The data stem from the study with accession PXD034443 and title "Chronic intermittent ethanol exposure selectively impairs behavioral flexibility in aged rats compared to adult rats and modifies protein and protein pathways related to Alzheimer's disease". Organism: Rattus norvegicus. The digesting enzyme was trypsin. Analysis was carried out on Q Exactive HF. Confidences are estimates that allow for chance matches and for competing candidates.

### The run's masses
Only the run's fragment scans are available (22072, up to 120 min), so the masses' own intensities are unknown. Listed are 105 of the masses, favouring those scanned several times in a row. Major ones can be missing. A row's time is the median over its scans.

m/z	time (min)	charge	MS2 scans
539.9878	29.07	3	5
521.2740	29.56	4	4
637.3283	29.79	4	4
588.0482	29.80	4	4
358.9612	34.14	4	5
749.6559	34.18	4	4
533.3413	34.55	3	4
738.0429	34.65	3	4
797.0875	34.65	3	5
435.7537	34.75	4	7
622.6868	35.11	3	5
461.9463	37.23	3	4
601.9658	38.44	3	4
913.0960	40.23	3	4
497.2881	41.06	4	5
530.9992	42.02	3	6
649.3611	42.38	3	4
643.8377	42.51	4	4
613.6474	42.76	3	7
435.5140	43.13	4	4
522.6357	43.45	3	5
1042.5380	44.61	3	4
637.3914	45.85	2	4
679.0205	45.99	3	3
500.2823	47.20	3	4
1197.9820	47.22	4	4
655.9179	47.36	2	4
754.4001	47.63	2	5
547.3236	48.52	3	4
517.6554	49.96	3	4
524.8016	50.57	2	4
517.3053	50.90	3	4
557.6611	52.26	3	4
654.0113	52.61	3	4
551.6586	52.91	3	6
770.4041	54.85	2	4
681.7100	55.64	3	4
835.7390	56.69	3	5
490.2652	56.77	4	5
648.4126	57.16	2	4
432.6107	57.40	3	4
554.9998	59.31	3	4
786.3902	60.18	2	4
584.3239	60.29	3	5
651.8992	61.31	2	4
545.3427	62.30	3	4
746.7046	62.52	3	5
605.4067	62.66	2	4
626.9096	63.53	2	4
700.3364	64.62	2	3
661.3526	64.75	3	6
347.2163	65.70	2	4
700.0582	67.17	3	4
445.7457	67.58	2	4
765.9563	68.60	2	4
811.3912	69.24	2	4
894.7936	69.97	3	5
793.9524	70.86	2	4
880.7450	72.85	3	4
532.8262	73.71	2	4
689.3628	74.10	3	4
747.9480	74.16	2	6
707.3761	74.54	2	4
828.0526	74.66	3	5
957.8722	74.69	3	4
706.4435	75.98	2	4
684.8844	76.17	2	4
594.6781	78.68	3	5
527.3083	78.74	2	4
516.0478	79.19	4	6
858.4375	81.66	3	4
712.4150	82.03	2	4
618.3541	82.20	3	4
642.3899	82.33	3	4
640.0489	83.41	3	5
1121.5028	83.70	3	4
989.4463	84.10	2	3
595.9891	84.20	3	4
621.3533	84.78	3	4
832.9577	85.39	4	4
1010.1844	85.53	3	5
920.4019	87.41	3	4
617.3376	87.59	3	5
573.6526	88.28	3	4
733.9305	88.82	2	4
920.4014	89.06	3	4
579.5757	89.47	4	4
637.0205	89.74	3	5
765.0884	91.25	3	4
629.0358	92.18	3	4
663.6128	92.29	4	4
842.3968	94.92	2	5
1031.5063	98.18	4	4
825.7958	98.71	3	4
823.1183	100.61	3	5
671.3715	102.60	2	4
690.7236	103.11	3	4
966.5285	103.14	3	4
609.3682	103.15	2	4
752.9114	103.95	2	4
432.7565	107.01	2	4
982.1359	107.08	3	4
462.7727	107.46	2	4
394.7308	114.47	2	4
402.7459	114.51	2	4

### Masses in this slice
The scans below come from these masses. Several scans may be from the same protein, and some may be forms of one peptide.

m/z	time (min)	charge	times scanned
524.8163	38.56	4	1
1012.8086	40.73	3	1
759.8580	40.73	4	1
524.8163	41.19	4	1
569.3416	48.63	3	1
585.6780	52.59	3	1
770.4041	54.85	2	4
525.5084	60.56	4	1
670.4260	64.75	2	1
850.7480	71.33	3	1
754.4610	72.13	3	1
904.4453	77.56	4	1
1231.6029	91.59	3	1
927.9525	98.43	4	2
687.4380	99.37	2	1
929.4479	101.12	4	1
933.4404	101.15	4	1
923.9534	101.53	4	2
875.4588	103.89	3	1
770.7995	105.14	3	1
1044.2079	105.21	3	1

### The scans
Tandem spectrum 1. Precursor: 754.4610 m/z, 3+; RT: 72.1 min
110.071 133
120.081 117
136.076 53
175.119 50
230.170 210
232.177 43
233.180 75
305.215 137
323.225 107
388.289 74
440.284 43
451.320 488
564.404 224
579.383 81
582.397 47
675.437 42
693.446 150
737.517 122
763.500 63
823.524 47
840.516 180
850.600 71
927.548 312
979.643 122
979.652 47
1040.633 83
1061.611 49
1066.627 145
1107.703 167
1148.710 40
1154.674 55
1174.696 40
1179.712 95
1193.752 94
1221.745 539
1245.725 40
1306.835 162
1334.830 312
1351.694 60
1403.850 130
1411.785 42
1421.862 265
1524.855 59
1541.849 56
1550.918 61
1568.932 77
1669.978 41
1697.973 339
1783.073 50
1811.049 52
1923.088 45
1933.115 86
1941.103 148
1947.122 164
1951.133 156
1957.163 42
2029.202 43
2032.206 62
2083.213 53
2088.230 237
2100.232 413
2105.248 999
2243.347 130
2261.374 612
Assigned peaks: 120.08 (immonium F); 305.22 (tag ion); 451.32 (y1); 564.40 (y2); 675.44 (y3-H2O); 693.45 (y3); 737.52 (b1); 840.52 (y4); 850.60 (b2); 927.55 (y5); 979.64 (b3); 1040.63 (y6); 1107.70 (b4); 1154.67 (y7); 1193.75 (a5); 1221.75 (b5); 1306.84 (a6); 1334.83 (b6); 1403.85 (b7-H2O); 1411.79 (y9); 1421.86 (b7); 1524.86 (y10); 1550.92 (b8-H2O); 1568.93 (b8); 1669.98 (a9); 1697.97 (b9); 1811.05 (b10); 2261.37 (prec)
Peptide candidates:
- (tmtpro)-K(tmtpro)LEQNLSFEIK(tmtpro): very strong, 99%
From: Tyrosine-protein phosphatase non-receptor type 12 (Ptpn12, A6K5C4)

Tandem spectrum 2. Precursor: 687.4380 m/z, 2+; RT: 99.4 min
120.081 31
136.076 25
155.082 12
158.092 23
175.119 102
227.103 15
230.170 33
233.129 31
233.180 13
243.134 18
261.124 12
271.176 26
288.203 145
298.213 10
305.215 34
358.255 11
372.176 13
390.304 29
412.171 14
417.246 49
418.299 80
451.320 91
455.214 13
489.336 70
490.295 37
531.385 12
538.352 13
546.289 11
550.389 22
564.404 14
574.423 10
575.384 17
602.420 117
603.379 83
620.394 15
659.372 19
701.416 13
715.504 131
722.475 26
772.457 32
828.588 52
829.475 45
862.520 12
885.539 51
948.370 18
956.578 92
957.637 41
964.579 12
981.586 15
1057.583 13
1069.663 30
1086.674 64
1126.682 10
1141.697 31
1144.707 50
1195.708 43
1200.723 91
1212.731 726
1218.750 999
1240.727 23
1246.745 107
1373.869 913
Assigned peaks: 158.09 (y1-NH3); 175.12 (y1); 271.18 (y2-NH3); 288.20 (y2); 298.21 (AII internal); 305.22 (tag ion); 372.18 (LEE internal); 390.30 (a1); 417.25 (y3); 418.30 (b1); 489.34 (b2); 546.29 (y4); 574.42 (a3); 602.42 (b3); 659.37 (y5); 715.50 (b4); 772.46 (y6); 828.59 (b5); 885.54 (y7); 956.58 (y8); 957.64 (b6); 1086.67 (b7); 1373.87 (prec)
Peptide candidates:
- (tmtpro)-LAIILEELR: very strong, 99%
From: Transmembrane and coiled-coil domain family 3 (Tmcc3, A0ABK0LNJ4)

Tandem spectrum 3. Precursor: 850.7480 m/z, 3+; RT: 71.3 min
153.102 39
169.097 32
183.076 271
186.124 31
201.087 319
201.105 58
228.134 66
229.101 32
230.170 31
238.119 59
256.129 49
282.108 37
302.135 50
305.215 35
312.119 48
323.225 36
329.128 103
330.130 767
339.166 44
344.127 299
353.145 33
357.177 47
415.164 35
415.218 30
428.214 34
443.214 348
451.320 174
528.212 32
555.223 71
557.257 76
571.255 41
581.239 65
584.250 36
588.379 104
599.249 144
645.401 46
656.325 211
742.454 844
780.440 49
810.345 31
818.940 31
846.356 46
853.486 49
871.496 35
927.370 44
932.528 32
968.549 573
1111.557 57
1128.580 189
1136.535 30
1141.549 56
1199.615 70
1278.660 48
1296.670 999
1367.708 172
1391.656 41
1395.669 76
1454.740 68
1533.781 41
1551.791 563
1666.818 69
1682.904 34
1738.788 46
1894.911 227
Assigned peaks: 169.10 (AP internal); 183.08 (b2-H2O); 201.09 (b2); 201.11 (PM-CO internal); 228.13 (LN internal); 229.10 (PM internal); 238.12 (PSA-H2O internal); 256.13 (PSA internal); 302.14 (a3); 305.22 (tag ion); 312.12 (b3-H2O); 329.13 (PAC(cam) internal); 330.13 (b3); 339.17 (ELN-H2O internal); 344.13 (PMD internal); 357.18 (ELN internal); 415.22 (a4); 428.21 (AELN internal); 443.21 (b4); 451.32 (y1); 528.21 (PMDPS internal); 555.22 (PAC(cam)PE internal); 557.26 (b5); 584.25 (PSAPAC(cam) internal); 588.38 (y2); 599.25 (PMDPSA internal); 645.40 (y3); 656.33 (b6); 742.45 (y4); 853.49 (y5-H2O); 871.50 (y5); 968.55 (y6); 1111.56 (y7-NH3); 1128.58 (y7); 1199.62 (y8); 1278.66 (y9-H2O); 1296.67 (y9); 1367.71 (y10); 1454.74 (y11); 1533.78 (y12-H2O); 1551.79 (y12); 1666.82 (y13); 1894.91 (y15)
Peptide candidates:
- (ac)-SAELNVPMDPSAPAC(cam)PEPGHK(tmtpro): very strong, 99%
From: Calcium release-activated calcium modulator 2 protein (Orai2, B2ZDP9)

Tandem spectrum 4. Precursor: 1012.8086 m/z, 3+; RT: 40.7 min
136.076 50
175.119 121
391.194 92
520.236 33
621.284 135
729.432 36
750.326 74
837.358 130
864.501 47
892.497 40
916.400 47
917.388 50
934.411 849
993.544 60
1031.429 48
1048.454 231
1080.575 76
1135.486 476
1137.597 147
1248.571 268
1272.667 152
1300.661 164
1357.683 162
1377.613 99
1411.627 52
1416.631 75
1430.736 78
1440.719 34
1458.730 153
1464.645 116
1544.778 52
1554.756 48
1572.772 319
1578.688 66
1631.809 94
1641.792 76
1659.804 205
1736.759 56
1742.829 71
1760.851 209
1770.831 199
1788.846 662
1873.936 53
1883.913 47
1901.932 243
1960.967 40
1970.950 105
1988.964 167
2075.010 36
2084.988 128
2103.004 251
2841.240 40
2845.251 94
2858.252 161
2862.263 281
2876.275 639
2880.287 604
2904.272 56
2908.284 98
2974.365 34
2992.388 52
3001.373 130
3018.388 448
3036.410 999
Assigned peaks: 136.08 (immonium Y); 175.12 (y1); 391.19 (y3); 520.24 (y4); 621.28 (y5); 729.43 (b4); 750.33 (y6); 837.36 (y7); 864.50 (a5); 892.50 (b5); 916.40 (y8-H2O); 917.39 (y8-NH3); 934.41 (y8); 993.54 (b6); 1031.43 (y9-NH3); 1048.45 (y9); 1080.58 (b7); 1135.49 (y10); 1137.60 (b8); 1248.57 (y11); 1272.67 (a9); 1300.66 (b9); 1357.68 (b10); 1377.61 (y12); 1430.74 (a11); 1440.72 (b11-H2O); 1458.73 (b11); 1464.65 (y13); 1544.78 (a12); 1554.76 (b12-H2O); 1572.77 (b12); 1578.69 (y14); 1631.81 (a13); 1641.79 (b13-H2O); 1659.80 (b13); 1736.76 (y16); 1760.85 (a14); 1770.83 (b14-H2O); 1788.85 (b14); 1873.94 (a15); 1883.91 (b15-H2O); 1901.93 (b15); 1960.97 (a16); 1970.95 (b16-H2O); 1988.96 (b16); 2075.01 (a17); 2084.99 (b17-H2O); 2103.00 (b17); 2845.25 (b24-NH3); 3036.41 (prec)
Peptide candidates:
- (tmtpro)-RGPNYTSGYGTNSELSNPSETESER: very strong, 99%
From: RNA-binding protein FXR1 (Fxr1, Q5XI81)

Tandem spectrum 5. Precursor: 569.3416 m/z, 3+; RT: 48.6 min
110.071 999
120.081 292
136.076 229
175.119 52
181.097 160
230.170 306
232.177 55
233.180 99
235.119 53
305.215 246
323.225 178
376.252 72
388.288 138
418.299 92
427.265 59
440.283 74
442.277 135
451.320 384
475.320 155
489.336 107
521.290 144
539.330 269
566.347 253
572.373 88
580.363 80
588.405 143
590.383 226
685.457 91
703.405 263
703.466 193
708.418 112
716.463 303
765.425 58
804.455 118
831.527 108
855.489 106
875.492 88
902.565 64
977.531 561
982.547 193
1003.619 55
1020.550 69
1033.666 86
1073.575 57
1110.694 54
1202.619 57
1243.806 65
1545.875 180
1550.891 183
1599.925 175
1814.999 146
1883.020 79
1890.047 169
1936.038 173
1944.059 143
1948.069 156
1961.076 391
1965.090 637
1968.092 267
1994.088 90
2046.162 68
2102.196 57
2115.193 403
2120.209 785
Assigned peaks: 110.07 (immonium H); 305.22 (tag ion); 418.30 (b1); 451.32 (y1); 489.34 (b2); 566.35 (y2); 572.37 (b3-H2O); 590.38 (b3); 685.46 (b4-H2O); 703.41 (y3); 703.47 (b4); 804.46 (y4); 831.53 (b5); 875.49 (y5); 902.57 (b6); 1003.62 (b7)
Peptide candidates:
- (tmtpro)-LATLQATHDK(tmtpro): very strong, 99%
From: Optineurin (Optn, Q8R5M4)

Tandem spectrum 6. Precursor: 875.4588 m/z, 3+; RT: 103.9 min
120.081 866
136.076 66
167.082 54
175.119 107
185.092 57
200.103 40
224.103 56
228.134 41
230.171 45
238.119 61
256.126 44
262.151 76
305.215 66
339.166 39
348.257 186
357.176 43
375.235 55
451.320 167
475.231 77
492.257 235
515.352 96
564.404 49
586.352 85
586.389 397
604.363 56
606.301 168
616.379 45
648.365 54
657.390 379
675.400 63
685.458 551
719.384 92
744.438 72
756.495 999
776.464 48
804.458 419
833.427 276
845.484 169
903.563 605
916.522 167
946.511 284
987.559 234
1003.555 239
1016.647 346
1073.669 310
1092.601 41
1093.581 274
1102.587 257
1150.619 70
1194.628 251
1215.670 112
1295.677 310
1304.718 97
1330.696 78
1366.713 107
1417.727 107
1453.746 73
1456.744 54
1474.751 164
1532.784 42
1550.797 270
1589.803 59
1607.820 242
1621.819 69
Assigned peaks: -
Peptide candidates: no reliable match

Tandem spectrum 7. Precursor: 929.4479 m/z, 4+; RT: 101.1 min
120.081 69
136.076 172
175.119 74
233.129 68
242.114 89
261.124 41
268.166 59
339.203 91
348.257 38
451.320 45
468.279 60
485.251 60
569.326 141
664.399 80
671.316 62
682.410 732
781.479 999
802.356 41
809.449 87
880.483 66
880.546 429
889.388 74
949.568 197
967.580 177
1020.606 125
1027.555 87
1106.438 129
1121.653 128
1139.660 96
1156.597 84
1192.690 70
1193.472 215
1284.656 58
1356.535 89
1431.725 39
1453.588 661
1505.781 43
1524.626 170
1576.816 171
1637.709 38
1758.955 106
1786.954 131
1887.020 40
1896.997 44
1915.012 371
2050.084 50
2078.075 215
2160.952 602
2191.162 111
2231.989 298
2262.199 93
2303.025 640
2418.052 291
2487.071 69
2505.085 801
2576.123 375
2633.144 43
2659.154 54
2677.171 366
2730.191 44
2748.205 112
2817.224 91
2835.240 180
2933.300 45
Assigned peaks: 120.08 (immonium F); 136.08 (immonium Y); 175.12 (y1); 233.13 (PY-CO internal); 261.12 (PY internal); 339.20 (PLQ internal); 468.28 (b1); 485.25 (y3); 569.33 (b2); 664.40 (b3-H2O); 671.32 (y5); 682.41 (b3); 781.48 (b4); 802.36 (y6); 880.55 (b5); 889.39 (y7); 949.57 (b6-H2O); 967.58 (b6); 1020.61 (b7-H2O); 1106.44 (y9); 1121.65 (b8-H2O); 1139.66 (b8); 1192.69 (b9-H2O); 1193.47 (y10); 1356.54 (y11); 1453.59 (y12); 1505.78 (b12); 1524.63 (y13); 1576.82 (b13); 1637.71 (y14); 1758.96 (a15); 1786.95 (b15); 1887.02 (a16); 1897.00 (b16-H2O); 1915.01 (b16); 2050.08 (a17); 2078.08 (b17); 2191.16 (b18); 2262.20 (b19); 2418.05 (y21); 2487.07 (y22-H2O); 2505.09 (y22); 2576.12 (y23); 2659.15 (y24-H2O); 2677.17 (y24); 2730.19 (y25-H2O); 2748.21 (y25); 2817.22 (y26-H2O); 2835.24 (y26)
Peptide candidates:
- (tmtpro)-YTIVVSATASDAAPLQYLAPYSGC(cam)SMGEYFR with a sodium ion in place of a proton (+21.982 Da) (unlocalised): strong, 90%
From: ATP synthase F(1) complex subunit alpha, mitochondrial (Atp5f1a, P15999)

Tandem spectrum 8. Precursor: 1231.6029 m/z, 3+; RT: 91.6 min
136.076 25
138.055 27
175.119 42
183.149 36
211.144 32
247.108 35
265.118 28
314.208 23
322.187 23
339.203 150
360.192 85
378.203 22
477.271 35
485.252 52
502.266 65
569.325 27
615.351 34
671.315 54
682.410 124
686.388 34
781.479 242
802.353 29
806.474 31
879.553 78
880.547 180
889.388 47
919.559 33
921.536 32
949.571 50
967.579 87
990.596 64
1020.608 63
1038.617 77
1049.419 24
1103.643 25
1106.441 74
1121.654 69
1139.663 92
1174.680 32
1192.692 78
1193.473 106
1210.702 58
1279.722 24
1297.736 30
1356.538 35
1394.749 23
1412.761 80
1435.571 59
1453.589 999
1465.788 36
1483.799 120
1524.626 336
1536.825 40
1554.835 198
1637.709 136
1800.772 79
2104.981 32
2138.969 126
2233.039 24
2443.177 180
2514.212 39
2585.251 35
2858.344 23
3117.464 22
Relative to scan 7, the neutral mass is about 21.98 Da lighter. The peaks in common include scan 7's y6, y7, y9, y10, y11, y12, y13 and y14. Shifted by that mass: scan 7's b12 to 1483.80, b13 to 1554.84.
Assigned peaks: 136.08 (immonium Y); 175.12 (y1); 183.15 (PL-CO internal); 211.14 (PL internal); 314.21 (TIV internal); 322.19 (y2); 339.20 (PLQ internal); 485.25 (y3); 502.27 (PLQY internal); 569.33 (b2); 615.35 (PLQYL internal); 671.32 (y5); 682.41 (b3); 686.39 (PLQYLA internal); 781.48 (b4); 802.35 (y6); 880.55 (b5); 889.39 (y7); 949.57 (b6-H2O); 967.58 (b6); 1020.61 (b7-H2O); 1038.62 (b7); 1049.42 (y8); 1106.44 (y9); 1121.65 (b8-H2O); 1139.66 (b8); 1192.69 (b9-H2O); 1193.47 (y10); 1210.70 (b9); 1279.72 (b10-H2O); 1297.74 (b10); 1356.54 (y11); 1394.75 (b11-H2O); 1412.76 (b11); 1435.57 (y12-H2O); 1453.59 (y12); 1465.79 (b12-H2O); 1483.80 (b12); 1524.63 (y13); 1536.83 (b13-H2O); 1554.84 (b13); 1637.71 (y14); 1800.77 (y15); 2138.97 (y18)
Peptide candidates:
- (tmtpro)-YTIVVSATASDAAPLQYLAPYSGC(cam)SMGEYFR: very strong, 99%
From: ATP synthase F(1) complex subunit alpha, mitochondrial (Atp5f1a, P15999)

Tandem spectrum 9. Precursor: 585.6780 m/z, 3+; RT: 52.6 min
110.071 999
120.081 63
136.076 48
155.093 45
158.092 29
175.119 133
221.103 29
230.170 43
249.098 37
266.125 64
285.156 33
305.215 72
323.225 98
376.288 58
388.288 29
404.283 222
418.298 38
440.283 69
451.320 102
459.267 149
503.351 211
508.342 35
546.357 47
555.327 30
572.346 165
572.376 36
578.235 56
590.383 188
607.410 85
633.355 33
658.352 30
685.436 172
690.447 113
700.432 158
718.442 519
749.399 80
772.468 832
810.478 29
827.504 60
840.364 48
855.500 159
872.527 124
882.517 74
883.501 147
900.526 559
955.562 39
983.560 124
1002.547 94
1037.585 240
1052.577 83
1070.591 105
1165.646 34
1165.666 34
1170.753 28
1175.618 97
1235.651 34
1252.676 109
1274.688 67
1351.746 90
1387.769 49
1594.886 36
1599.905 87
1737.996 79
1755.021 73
Assigned peaks: 110.07 (immonium H); 158.09 (y1-NH3); 175.12 (y1); 266.13 (QH internal); 285.16 (LGN internal); 305.22 (tag ion); 376.29 (a1); 404.28 (b1); 459.27 (y4); 503.35 (b2); 555.33 (y5-NH3); 572.35 (y5); 572.38 (b3-H2O); 590.38 (b3); 685.44 (y6); 690.45 (a4); 700.43 (b4-H2O); 718.44 (b4); 772.47 (y7); 827.50 (a5); 855.50 (b5); 882.52 (y8-H2O); 883.50 (y8-NH3); 900.53 (y8); 955.56 (a6); 983.56 (b6); 1037.59 (y9); 1052.58 (b7-H2O); 1070.59 (b7); 1165.65 (y10); 1165.67 (b8-H2O); 1235.65 (y11-NH3); 1252.68 (y11); 1351.75 (y12); 1755.02 (prec)
Peptide candidates:
- (tmtpro)-VVSQHQSLLGNIR: very strong, 99%
From: ATP synthase F(1) complex subunit alpha, mitochondrial (Atp5f1a, P15999)

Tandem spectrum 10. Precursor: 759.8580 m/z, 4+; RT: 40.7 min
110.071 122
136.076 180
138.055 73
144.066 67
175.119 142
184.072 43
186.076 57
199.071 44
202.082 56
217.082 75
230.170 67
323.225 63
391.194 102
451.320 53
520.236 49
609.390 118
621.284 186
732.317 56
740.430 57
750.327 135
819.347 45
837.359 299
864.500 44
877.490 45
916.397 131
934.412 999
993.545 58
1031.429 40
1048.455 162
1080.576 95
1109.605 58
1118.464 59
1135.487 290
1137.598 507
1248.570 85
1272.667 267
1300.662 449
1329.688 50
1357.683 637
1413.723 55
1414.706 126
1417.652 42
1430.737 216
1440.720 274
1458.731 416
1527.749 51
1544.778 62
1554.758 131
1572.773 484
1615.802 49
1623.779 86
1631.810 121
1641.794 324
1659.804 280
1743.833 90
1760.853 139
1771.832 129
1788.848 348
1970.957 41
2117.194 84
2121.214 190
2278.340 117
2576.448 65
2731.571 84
Same neutral mass as scan 4, in a different charge state and at about the same time. Shared peaks include that scan's y4, y5, y6, y7, y8, y9, y10 and y11.
Assigned peaks: 136.08 (immonium Y); 175.12 (y1); 184.07 (NS-H2O internal); 199.07 (SE-H2O internal); 202.08 (NS internal); 217.08 (SE internal); 391.19 (y3); 520.24 (y4); 621.28 (y5); 732.32 (y6-H2O); 750.33 (y6); 819.35 (y7-H2O); 837.36 (y7); 916.40 (y8-H2O); 934.41 (y8); 993.55 (b6); 1031.43 (y9-NH3); 1048.46 (y9); 1080.58 (b7); 1109.61 (a8); 1118.46 (y10-NH3); 1135.49 (y10); 1137.60 (b8); 1248.57 (y11); 1272.67 (a9); 1300.66 (b9); 1329.69 (a10); 1357.68 (b10); 1430.74 (a11); 1440.72 (b11-H2O); 1458.73 (b11); 1544.78 (a12); 1554.76 (b12-H2O); 1572.77 (b12); 1631.81 (a13); 1641.79 (b13-H2O); 1659.80 (b13); 1760.85 (a14); 1771.83 (b14-NH3); 1788.85 (b14); 1970.96 (b16-H2O)
Peptide candidates:
- (tmtpro)-RGPNYTSGYGTNSELSNPSETESER: very strong, 99%
From: RNA-binding protein FXR1 (Fxr1, Q5XI81)

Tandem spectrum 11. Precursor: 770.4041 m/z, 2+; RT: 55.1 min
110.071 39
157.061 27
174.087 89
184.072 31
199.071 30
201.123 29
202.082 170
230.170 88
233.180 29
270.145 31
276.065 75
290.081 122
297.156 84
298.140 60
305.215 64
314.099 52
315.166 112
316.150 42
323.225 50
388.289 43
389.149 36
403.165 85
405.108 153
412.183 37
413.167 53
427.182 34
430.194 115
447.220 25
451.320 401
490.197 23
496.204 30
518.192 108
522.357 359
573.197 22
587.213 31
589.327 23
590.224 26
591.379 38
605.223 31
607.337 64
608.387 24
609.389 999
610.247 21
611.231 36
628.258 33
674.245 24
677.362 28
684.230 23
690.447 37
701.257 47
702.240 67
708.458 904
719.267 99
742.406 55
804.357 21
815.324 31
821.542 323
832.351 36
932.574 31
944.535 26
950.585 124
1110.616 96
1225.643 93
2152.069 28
Assigned peaks: 174.09 (a2); 184.07 (b2-H2O); 201.12 (SL internal); 202.08 (b2); 276.07 (DC(cam) internal); 290.08 (C(cam)E internal); 297.16 (b3-H2O); 298.14 (b3-NH3); 305.22 (tag ion); 315.17 (b3); 316.15 (SLD internal); 389.15 (LDC(cam) internal); 403.17 (C(cam)EI internal); 405.11 (DC(cam)E internal); 412.18 (b4-H2O); 413.17 (b4-NH3); 430.19 (b4); 451.32 (y1); 518.19 (LDC(cam)E internal); 522.36 (y2); 573.20 (b5-NH3); 590.22 (b5); 591.38 (y3-H2O); 609.39 (y3); 690.45 (y4-H2O); 701.26 (b6-H2O); 702.24 (b6-NH3); 708.46 (y4); 719.27 (b6); 804.36 (a7); 815.32 (b7-NH3); 821.54 (y5); 832.35 (b7); 932.57 (y6-H2O); 950.59 (y6); 1110.62 (y7); 1225.64 (y8)
Peptide candidates:
- NSLDC(cam)EIVSAK(tmtpro): very strong, 99%
From: Adenylyl cyclase-associated protein 1 (Cap1, Q08163)

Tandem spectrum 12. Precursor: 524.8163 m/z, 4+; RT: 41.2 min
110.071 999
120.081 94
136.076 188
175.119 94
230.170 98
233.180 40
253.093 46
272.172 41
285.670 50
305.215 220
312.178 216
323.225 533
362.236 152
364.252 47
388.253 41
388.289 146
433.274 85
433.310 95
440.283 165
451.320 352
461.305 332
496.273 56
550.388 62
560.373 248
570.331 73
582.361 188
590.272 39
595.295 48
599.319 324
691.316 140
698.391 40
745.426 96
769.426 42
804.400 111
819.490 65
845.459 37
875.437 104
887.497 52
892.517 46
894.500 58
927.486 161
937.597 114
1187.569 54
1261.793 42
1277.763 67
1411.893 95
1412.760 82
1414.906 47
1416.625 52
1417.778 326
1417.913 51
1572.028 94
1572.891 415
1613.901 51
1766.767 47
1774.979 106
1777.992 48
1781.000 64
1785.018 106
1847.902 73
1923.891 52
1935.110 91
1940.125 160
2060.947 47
Assigned peaks: 110.07 (immonium H); 120.08 (immonium F); 285.67 (b2 2+); 305.22 (tag ion); 433.27 (b1); 433.31 (y1-H2O); 451.32 (y1); 550.39 (y2); 570.33 (b2); 819.49 (y5); 845.46 (b4); 1277.76 (b5)
Peptide candidates:
- (tmtpro)-QHFQK(tmtpro)PGN(deam)VK(tmtpro): moderate, 75%
- something unlisted: very weak, 25%
From: MICOS complex subunit (Apoo, M0R7V3), if the peptide is right

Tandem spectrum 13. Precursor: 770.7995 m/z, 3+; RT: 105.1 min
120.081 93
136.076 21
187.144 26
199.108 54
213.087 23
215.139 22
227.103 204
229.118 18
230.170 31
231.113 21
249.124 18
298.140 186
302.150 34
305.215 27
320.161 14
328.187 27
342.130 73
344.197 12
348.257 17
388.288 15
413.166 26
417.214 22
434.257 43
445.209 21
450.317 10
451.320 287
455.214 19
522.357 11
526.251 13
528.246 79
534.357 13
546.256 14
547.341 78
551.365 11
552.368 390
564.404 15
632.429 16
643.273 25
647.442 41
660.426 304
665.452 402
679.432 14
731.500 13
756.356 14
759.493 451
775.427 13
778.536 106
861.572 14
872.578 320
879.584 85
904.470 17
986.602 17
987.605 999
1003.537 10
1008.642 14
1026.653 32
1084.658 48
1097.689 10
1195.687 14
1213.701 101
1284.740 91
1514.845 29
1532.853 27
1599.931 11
Assigned peaks: 120.08 (immonium F); 187.14 (TI-CO internal); 199.11 (PE-CO internal); 213.09 (DP internal); 215.14 (TI internal); 227.10 (PE internal); 229.12 (LD internal); 231.11 (FT-H2O internal); 249.12 (FT internal); 298.14 (PEA internal); 302.15 (AFT-H2O internal); 305.22 (tag ion); 320.16 (AFT internal); 328.19 (VLD internal); 342.13 (DPE internal); 413.17 (DPEA internal); 434.26 (b1); 445.21 (PEAF internal); 451.32 (y1); 455.21 (LDPE internal); 534.36 (y2-H2O); 546.26 (PEAFT internal); 547.34 (b2); 552.37 (y2); 632.43 (a3); 647.44 (y3-H2O); 660.43 (b3); 665.45 (y3); 731.50 (a4); 759.49 (b4); 778.54 (y4); 861.57 (y5-H2O); 872.58 (b5); 879.58 (y5); 987.61 (b6); 1008.64 (y6-H2O); 1026.65 (y6); 1084.66 (b7); 1097.69 (y7); 1195.69 (b8-H2O); 1213.70 (b8); 1284.74 (b9); 1514.85 (b11-H2O); 1532.85 (b11)
Peptide candidates:
- (tmtpro)-ELLVLDPEAFTILTK(tmtpro): very strong, 99%
From: BBSome complex member BBS1 (Bbs1, A6HZ05)

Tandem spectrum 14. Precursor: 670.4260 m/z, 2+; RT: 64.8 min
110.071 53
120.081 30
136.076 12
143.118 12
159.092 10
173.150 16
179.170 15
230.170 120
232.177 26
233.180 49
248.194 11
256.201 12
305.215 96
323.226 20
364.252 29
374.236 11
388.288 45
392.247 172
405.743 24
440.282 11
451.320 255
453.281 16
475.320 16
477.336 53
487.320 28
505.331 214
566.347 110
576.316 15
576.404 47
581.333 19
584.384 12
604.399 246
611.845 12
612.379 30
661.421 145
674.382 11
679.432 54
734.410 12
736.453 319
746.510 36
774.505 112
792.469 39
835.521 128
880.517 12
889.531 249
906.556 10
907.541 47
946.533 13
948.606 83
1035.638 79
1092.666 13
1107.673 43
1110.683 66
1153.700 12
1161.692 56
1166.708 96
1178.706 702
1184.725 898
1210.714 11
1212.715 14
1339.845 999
Assigned peaks: 305.22 (tag ion); 364.25 (a1); 392.25 (b1); 451.32 (y1); 477.34 (a2); 487.32 (b2-H2O); 505.33 (b2); 566.35 (y2); 576.40 (a3); 604.40 (b3); 661.42 (b4); 679.43 (y3); 736.45 (y4); 746.51 (a5); 774.51 (b5); 835.52 (y5); 889.53 (b6); 948.61 (y6); 1339.85 (prec)
Peptide candidates:
- (tmtpro)-SLVGLDK(tmtpro): very strong, 99%
From: Rab11 family-interacting protein 2 (Rab11fip2, A0A8I6A8W0)

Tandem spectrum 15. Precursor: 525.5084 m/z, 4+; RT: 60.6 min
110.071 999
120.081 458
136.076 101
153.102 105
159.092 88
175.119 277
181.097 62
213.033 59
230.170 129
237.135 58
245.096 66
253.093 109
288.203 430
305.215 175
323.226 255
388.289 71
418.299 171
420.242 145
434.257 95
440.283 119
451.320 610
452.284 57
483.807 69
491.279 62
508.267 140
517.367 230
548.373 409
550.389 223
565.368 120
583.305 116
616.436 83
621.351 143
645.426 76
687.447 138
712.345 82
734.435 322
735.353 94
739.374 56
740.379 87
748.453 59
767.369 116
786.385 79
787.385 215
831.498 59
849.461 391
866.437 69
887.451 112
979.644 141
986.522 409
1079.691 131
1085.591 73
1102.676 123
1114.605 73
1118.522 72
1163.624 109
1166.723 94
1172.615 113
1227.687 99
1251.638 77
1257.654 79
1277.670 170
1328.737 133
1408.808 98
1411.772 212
Assigned peaks: 110.07 (immonium H); 120.08 (immonium F); 159.09 (immonium W); 175.12 (y1); 305.22 (tag ion); 508.27 (y3); 621.35 (y4); 734.44 (y5); 849.46 (y6); 986.52 (y7); 1085.59 (y8)
Peptide candidates:
- (tmtpro)-SC(cam)GSSC(cam)AVHDLIFWR: very strong, 99%
From: Isoform 2 of Reticulon-3 (Rtn3, Q6RJR6-2) (or a close relative)

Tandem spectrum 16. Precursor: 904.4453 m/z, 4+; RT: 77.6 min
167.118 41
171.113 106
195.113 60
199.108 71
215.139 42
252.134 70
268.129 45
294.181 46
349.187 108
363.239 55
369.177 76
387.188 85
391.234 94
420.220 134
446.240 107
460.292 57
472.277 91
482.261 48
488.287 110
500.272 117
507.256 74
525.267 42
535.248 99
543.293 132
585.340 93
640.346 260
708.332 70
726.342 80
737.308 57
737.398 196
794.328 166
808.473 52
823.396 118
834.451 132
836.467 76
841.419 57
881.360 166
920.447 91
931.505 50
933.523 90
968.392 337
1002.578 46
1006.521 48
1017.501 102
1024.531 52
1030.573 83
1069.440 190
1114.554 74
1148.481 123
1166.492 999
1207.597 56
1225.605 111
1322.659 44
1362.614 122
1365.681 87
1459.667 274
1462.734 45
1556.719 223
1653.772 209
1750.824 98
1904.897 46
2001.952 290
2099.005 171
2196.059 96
Assigned peaks: 167.12 (PP-CO internal); 171.11 (GL internal); 195.11 (PP internal); 199.11 (PT internal); 215.14 (a2); 252.13 (GPP internal); 268.13 (y5 2+); 294.18 (PPV internal); 349.19 (GPPP internal); 369.18 (b4-H2O); 387.19 (b4); 391.23 (PPPV internal); 420.22 (y4); 446.24 (PPPPG internal); 472.28 (a5); 482.26 (b5-H2O); 488.29 (PPPPV internal); 500.27 (b5); 525.27 (PSGPSV internal); 535.25 (y5); 543.29 (PPPPPG internal); 585.34 (PPPPPV internal); 737.31 (y7); 794.33 (y8); 881.36 (y9); 968.39 (y10); 1006.52 (b11-H2O); 1024.53 (b11); 1069.44 (y11); 1148.48 (y12-H2O); 1166.49 (y12); 1207.60 (b14-H2O); 1225.61 (b14); 1322.66 (b15); 1362.61 (y14); 1459.67 (y15); 1556.72 (y16); 1653.77 (y17); 1750.82 (y18); 1904.90 (y20); 2001.95 (y21); 2099.01 (y22); 2196.06 (y23)
Peptide candidates:
- ELSGLPSGPSVGSGPPPPPPGPPPPPVPTSSGSDDSASR: very strong, 99%
From: Adenylyl cyclase-associated protein 1 (Cap1, Q08163)

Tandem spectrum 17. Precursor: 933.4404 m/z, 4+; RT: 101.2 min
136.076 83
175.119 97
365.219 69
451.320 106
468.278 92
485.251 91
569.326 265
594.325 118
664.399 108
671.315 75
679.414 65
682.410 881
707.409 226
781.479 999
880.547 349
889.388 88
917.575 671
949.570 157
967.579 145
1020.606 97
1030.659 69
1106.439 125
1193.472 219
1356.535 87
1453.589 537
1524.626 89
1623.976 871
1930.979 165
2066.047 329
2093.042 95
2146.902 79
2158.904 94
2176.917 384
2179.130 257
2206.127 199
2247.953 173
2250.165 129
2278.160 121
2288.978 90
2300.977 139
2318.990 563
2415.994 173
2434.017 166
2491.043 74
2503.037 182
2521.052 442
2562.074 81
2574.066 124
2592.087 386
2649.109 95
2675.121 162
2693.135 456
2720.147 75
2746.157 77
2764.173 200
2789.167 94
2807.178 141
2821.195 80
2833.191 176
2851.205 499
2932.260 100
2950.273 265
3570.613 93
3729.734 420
Assigned peaks: -
Peptide candidates: unassigned

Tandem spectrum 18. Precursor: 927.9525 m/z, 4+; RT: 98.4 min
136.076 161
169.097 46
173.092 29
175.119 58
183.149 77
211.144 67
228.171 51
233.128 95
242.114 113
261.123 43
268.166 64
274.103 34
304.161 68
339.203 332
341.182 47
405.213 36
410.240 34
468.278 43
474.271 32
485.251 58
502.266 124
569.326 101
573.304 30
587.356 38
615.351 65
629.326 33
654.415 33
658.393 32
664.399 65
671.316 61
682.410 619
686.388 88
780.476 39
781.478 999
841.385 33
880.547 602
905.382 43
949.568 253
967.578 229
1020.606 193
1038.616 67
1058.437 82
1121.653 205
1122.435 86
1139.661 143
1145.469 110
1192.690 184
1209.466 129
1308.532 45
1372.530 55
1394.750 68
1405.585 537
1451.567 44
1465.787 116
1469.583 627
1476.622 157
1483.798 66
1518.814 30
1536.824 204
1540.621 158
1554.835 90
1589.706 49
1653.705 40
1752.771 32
Against scan 8, this peptide measures about 15.99 Da heavier. The peaks in common include scan 8's b6, b7, b8, b12, b13, y1, y3 and y5. Shifted by that mass: scan 8's y7 to 905.38, y9 to 1122.44, y10 to 1209.47, y11 to 1372.53, y12 to 1469.58.
Assigned peaks: 136.08 (immonium Y); 169.10 (AP internal); 173.09 (AT internal); 175.12 (y1); 183.15 (PL-CO internal); 211.14 (PL internal); 233.13 (PY-CO internal); 261.12 (PY internal); 274.10 (ASD internal); 339.20 (PLQ internal); 405.21 (LQY internal); 410.24 (APLQ internal); 468.28 (b1); 485.25 (y3); 502.27 (PLQY internal); 569.33 (b2); 615.35 (PLQYL internal); 654.42 (a3); 664.40 (b3-H2O); 671.32 (y5); 682.41 (b3); 686.39 (PLQYLA internal); 781.48 (b4); 841.39 (y7-CH4SO); 880.55 (b5); 905.38 (y7); 949.57 (b6-H2O); 967.58 (b6); 1020.61 (b7-H2O); 1038.62 (b7); 1058.44 (y9-CH4SO); 1121.65 (b8-H2O); 1122.44 (y9); 1139.66 (b8); 1145.47 (y10-CH4SO); 1192.69 (b9-H2O); 1209.47 (y10); 1308.53 (y11-CH4SO); 1372.53 (y11); 1394.75 (b11-H2O); 1405.59 (y12-CH4SO); 1451.57 (y12-H2O); 1465.79 (b12-H2O); 1469.58 (y12); 1476.62 (y13-CH4SO); 1483.80 (b12); 1536.82 (b13-H2O); 1540.62 (y13); 1554.84 (b13); 1589.71 (y14-CH4SO); 1653.71 (y14); 1752.77 (y15-CH4SO)
Peptide candidates:
- (tmtpro)-YTIVVSATASDAAPLQYLAPYSGC(cam)SM(ox)GEYFR: very strong, 99%
From: ATP synthase F(1) complex subunit alpha, mitochondrial (Atp5f1a, P15999)

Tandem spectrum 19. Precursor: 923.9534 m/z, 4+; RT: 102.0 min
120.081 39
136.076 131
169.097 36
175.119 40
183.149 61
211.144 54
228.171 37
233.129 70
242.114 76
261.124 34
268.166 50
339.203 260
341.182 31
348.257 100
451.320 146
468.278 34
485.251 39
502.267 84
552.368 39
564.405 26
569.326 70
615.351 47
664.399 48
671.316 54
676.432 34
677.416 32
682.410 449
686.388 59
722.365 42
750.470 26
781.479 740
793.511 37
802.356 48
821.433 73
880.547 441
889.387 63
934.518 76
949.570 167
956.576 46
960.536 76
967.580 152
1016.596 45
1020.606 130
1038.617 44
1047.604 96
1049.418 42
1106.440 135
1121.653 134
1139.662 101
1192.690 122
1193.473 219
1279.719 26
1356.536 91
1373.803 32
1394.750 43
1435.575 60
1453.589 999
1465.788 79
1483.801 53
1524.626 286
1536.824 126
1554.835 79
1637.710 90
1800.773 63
Same neutral mass as scan 8, in a different charge state, but 10 min later. Recurring here: scan 8's y8, y9, y10, y11, y12, y13, y14 and y15.
Assigned peaks: 120.08 (immonium F); 136.08 (immonium Y); 169.10 (AP internal); 175.12 (y1); 183.15 (PL-CO internal); 211.14 (PL internal); 233.13 (PY-CO internal); 261.12 (PY internal); 339.20 (PLQ internal); 468.28 (b1); 485.25 (y3); 502.27 (PLQY internal); 569.33 (b2); 615.35 (PLQYL internal); 664.40 (b3-H2O); 671.32 (y5); 682.41 (b3); 686.39 (PLQYLA internal); 781.48 (b4); 802.36 (y6); 880.55 (b5); 889.39 (y7); 949.57 (b6-H2O); 967.58 (b6); 1020.61 (b7-H2O); 1038.62 (b7); 1049.42 (y8); 1106.44 (y9); 1121.65 (b8-H2O); 1139.66 (b8); 1192.69 (b9-H2O); 1193.47 (y10); 1279.72 (b10-H2O); 1356.54 (y11); 1394.75 (b11-H2O); 1435.58 (y12-H2O); 1453.59 (y12); 1465.79 (b12-H2O); 1483.80 (b12); 1524.63 (y13); 1536.82 (b13-H2O); 1554.84 (b13); 1637.71 (y14); 1800.77 (y15)
Peptide candidates:
- (tmtpro)-YTIVVSATASDAAPLQYLAPYSGC(cam)SMGEYFR: very strong, 99%
From: ATP synthase F(1) complex subunit alpha, mitochondrial (Atp5f1a, P15999)

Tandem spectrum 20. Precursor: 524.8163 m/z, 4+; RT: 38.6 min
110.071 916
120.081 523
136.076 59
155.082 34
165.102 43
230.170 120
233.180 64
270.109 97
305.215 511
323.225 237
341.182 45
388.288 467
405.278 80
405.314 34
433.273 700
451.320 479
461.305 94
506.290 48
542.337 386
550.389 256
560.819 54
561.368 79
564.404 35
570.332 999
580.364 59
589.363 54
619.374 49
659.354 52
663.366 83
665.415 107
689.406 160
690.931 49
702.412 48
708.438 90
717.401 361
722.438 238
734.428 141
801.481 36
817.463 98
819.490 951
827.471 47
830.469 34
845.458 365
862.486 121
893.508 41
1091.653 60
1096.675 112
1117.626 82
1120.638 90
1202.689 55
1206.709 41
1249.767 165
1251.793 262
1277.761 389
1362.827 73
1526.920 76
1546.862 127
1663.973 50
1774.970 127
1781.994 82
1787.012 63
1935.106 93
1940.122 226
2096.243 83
Assigned peaks: 110.07 (immonium H); 120.08 (immonium F); 155.08 (PG internal); 270.11 (PGN(deam) internal); 305.22 (tag ion); 405.28 (a1); 433.27 (b1); 451.32 (y1); 542.34 (a2); 550.39 (y2); 561.37 (QK(tmtpro) internal); 570.33 (b2); 665.42 (y3); 689.41 (a3); 702.41 (K(tmtpro)PGN(deam) internal); 708.44 (FQK(tmtpro) internal); 717.40 (b3); 722.44 (y4); 817.46 (a4); 819.49 (y5); 845.46 (b4); 1249.77 (a5); 1251.79 (y6); 1277.76 (b5); 1362.83 (y7-NH3); 1526.92 (y8); 1546.86 (b8); 1663.97 (y9); 2096.24 (prec)
Peptide candidates:
- (tmtpro)-QHFQK(tmtpro)PGN(deam)VK(tmtpro): very strong, 99%
From: MICOS complex subunit (Apoo, M0R7V3)

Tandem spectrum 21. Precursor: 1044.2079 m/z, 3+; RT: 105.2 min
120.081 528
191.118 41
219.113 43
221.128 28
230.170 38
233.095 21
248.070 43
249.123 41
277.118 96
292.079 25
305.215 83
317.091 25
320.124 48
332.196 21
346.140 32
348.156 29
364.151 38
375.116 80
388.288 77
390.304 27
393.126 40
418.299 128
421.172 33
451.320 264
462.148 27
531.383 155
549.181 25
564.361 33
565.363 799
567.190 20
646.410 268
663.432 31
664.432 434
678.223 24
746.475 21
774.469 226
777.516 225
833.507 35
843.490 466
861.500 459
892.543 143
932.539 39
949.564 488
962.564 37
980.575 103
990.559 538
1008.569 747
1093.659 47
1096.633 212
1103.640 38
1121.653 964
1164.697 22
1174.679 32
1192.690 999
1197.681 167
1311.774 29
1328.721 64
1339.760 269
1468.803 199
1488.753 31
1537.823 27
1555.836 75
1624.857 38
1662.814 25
Assigned peaks: 120.08 (immonium F); 191.12 (AF-CO internal); 219.11 (AF internal); 221.13 (TF-CO internal); 233.10 (MT internal); 248.07 (SC(cam) internal); 249.12 (TF internal); 277.12 (FE internal); 292.08 (C(cam)M internal); 305.22 (tag ion); 320.12 (FGD internal); 332.20 (FLA internal); 346.14 (FES-H2O internal); 348.16 (AFE internal); 364.15 (FES internal); 375.12 (C(cam)MT-H2O internal); 390.30 (a1); 393.13 (C(cam)MT internal); 418.30 (b1); 421.17 (TFGD internal); 451.32 (y1); 531.38 (b2); 565.36 (y2); 646.41 (b3); 664.43 (y3); 746.48 (a4); 774.47 (b4); 777.52 (y4); 833.51 (a5); 843.49 (b5-H2O); 861.50 (b5); 892.54 (y5); 932.54 (y6-NH3); 949.56 (y6); 980.58 (a6); 990.56 (b6-H2O); 1008.57 (b6); 1093.66 (a7); 1096.63 (y7); 1103.64 (b7-H2O); 1121.65 (b7); 1164.70 (a8); 1174.68 (b8-H2O); 1192.69 (b8); 1197.68 (y8); 1328.72 (y9); 1339.76 (b9); 1468.80 (b10); 1488.75 (y10); 1537.82 (b11-H2O); 1555.84 (b11); 1624.86 (b12-H2O); 1662.81 (y12)
Peptide candidates:
- (tmtpro)-LIDQSFLAFESSC(cam)MTFGDLVNK(tmtpro): very strong, 99%
From: TBC1 domain family member 24 (Tbc1d24, A0A0G2K5B0)

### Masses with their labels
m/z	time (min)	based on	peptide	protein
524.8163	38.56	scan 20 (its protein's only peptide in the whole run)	(tmtpro)-QHFQK(tmtpro)PGN(deam)VK(tmtpro)	Apoo (rests on one peptide)
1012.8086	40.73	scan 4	(tmtpro)-RGPNYTSGYGTNSELSNPSETESER	Fxr1
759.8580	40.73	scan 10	(tmtpro)-RGPNYTSGYGTNSELSNPSETESER	Fxr1
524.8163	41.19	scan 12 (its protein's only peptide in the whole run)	(tmtpro)-QHFQK(tmtpro)PGN(deam)VK(tmtpro) (uncertain)	Apoo, if the peptide is right (rests on one peptide)
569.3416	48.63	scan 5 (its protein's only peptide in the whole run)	(tmtpro)-LATLQATHDK(tmtpro)	Optn (rests on one peptide)
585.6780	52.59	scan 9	(tmtpro)-VVSQHQSLLGNIR	Atp5f1a
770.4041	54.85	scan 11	NSLDC(cam)EIVSAK(tmtpro)	Cap1
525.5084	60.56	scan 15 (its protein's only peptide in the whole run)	(tmtpro)-SC(cam)GSSC(cam)AVHDLIFWR	Rtn3 (or a close relative) (rests on one peptide)
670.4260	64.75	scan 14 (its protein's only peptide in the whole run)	(tmtpro)-SLVGLDK(tmtpro)	Rab11fip2 (rests on one peptide)
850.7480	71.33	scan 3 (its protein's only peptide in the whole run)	(ac)-SAELNVPMDPSAPAC(cam)PEPGHK(tmtpro)	Orai2 (rests on one peptide)
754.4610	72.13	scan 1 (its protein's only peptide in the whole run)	(tmtpro)-K(tmtpro)LEQNLSFEIK(tmtpro)	Ptpn12 (rests on one peptide)
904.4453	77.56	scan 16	ELSGLPSGPSVGSGPPPPPPGPPPPPVPTSSGSDDSASR	Cap1
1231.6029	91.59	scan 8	(tmtpro)-YTIVVSATASDAAPLQYLAPYSGC(cam)SMGEYFR	Atp5f1a
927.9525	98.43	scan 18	(tmtpro)-YTIVVSATASDAAPLQYLAPYSGC(cam)SM(ox)GEYFR	Atp5f1a
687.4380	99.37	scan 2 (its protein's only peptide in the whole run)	(tmtpro)-LAIILEELR	Tmcc3 (rests on one peptide)
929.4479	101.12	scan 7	(tmtpro)-YTIVVSATASDAAPLQYLAPYSGC(cam)SMGEYFR + a sodium ion in place of a proton (+21.982 Da) (site open)	Atp5f1a
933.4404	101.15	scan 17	no label	-
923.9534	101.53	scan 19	(tmtpro)-YTIVVSATASDAAPLQYLAPYSGC(cam)SMGEYFR	Atp5f1a
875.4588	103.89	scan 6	no label	-
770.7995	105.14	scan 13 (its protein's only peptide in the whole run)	(tmtpro)-ELLVLDPEAFTILTK(tmtpro)	Bbs1 (rests on one peptide)
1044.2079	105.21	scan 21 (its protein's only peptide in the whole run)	(tmtpro)-LIDQSFLAFESSC(cam)MTFGDLVNK(tmtpro)	Tbc1d24 (rests on one peptide)

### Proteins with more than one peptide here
- Scans 7, 8, 9, 18 and 19: 2 peptides of ATP synthase F(1) complex subunit alpha, mitochondrial (Atp5f1a, P15999). These scans cover residues 271-301 and 515-527 of its 553 residues.
- Scans 11 and 16: 2 peptides of Adenylyl cyclase-associated protein 1 (Cap1, Q08163). These scans cover residues 215-253 and 422-432 of its 474 residues.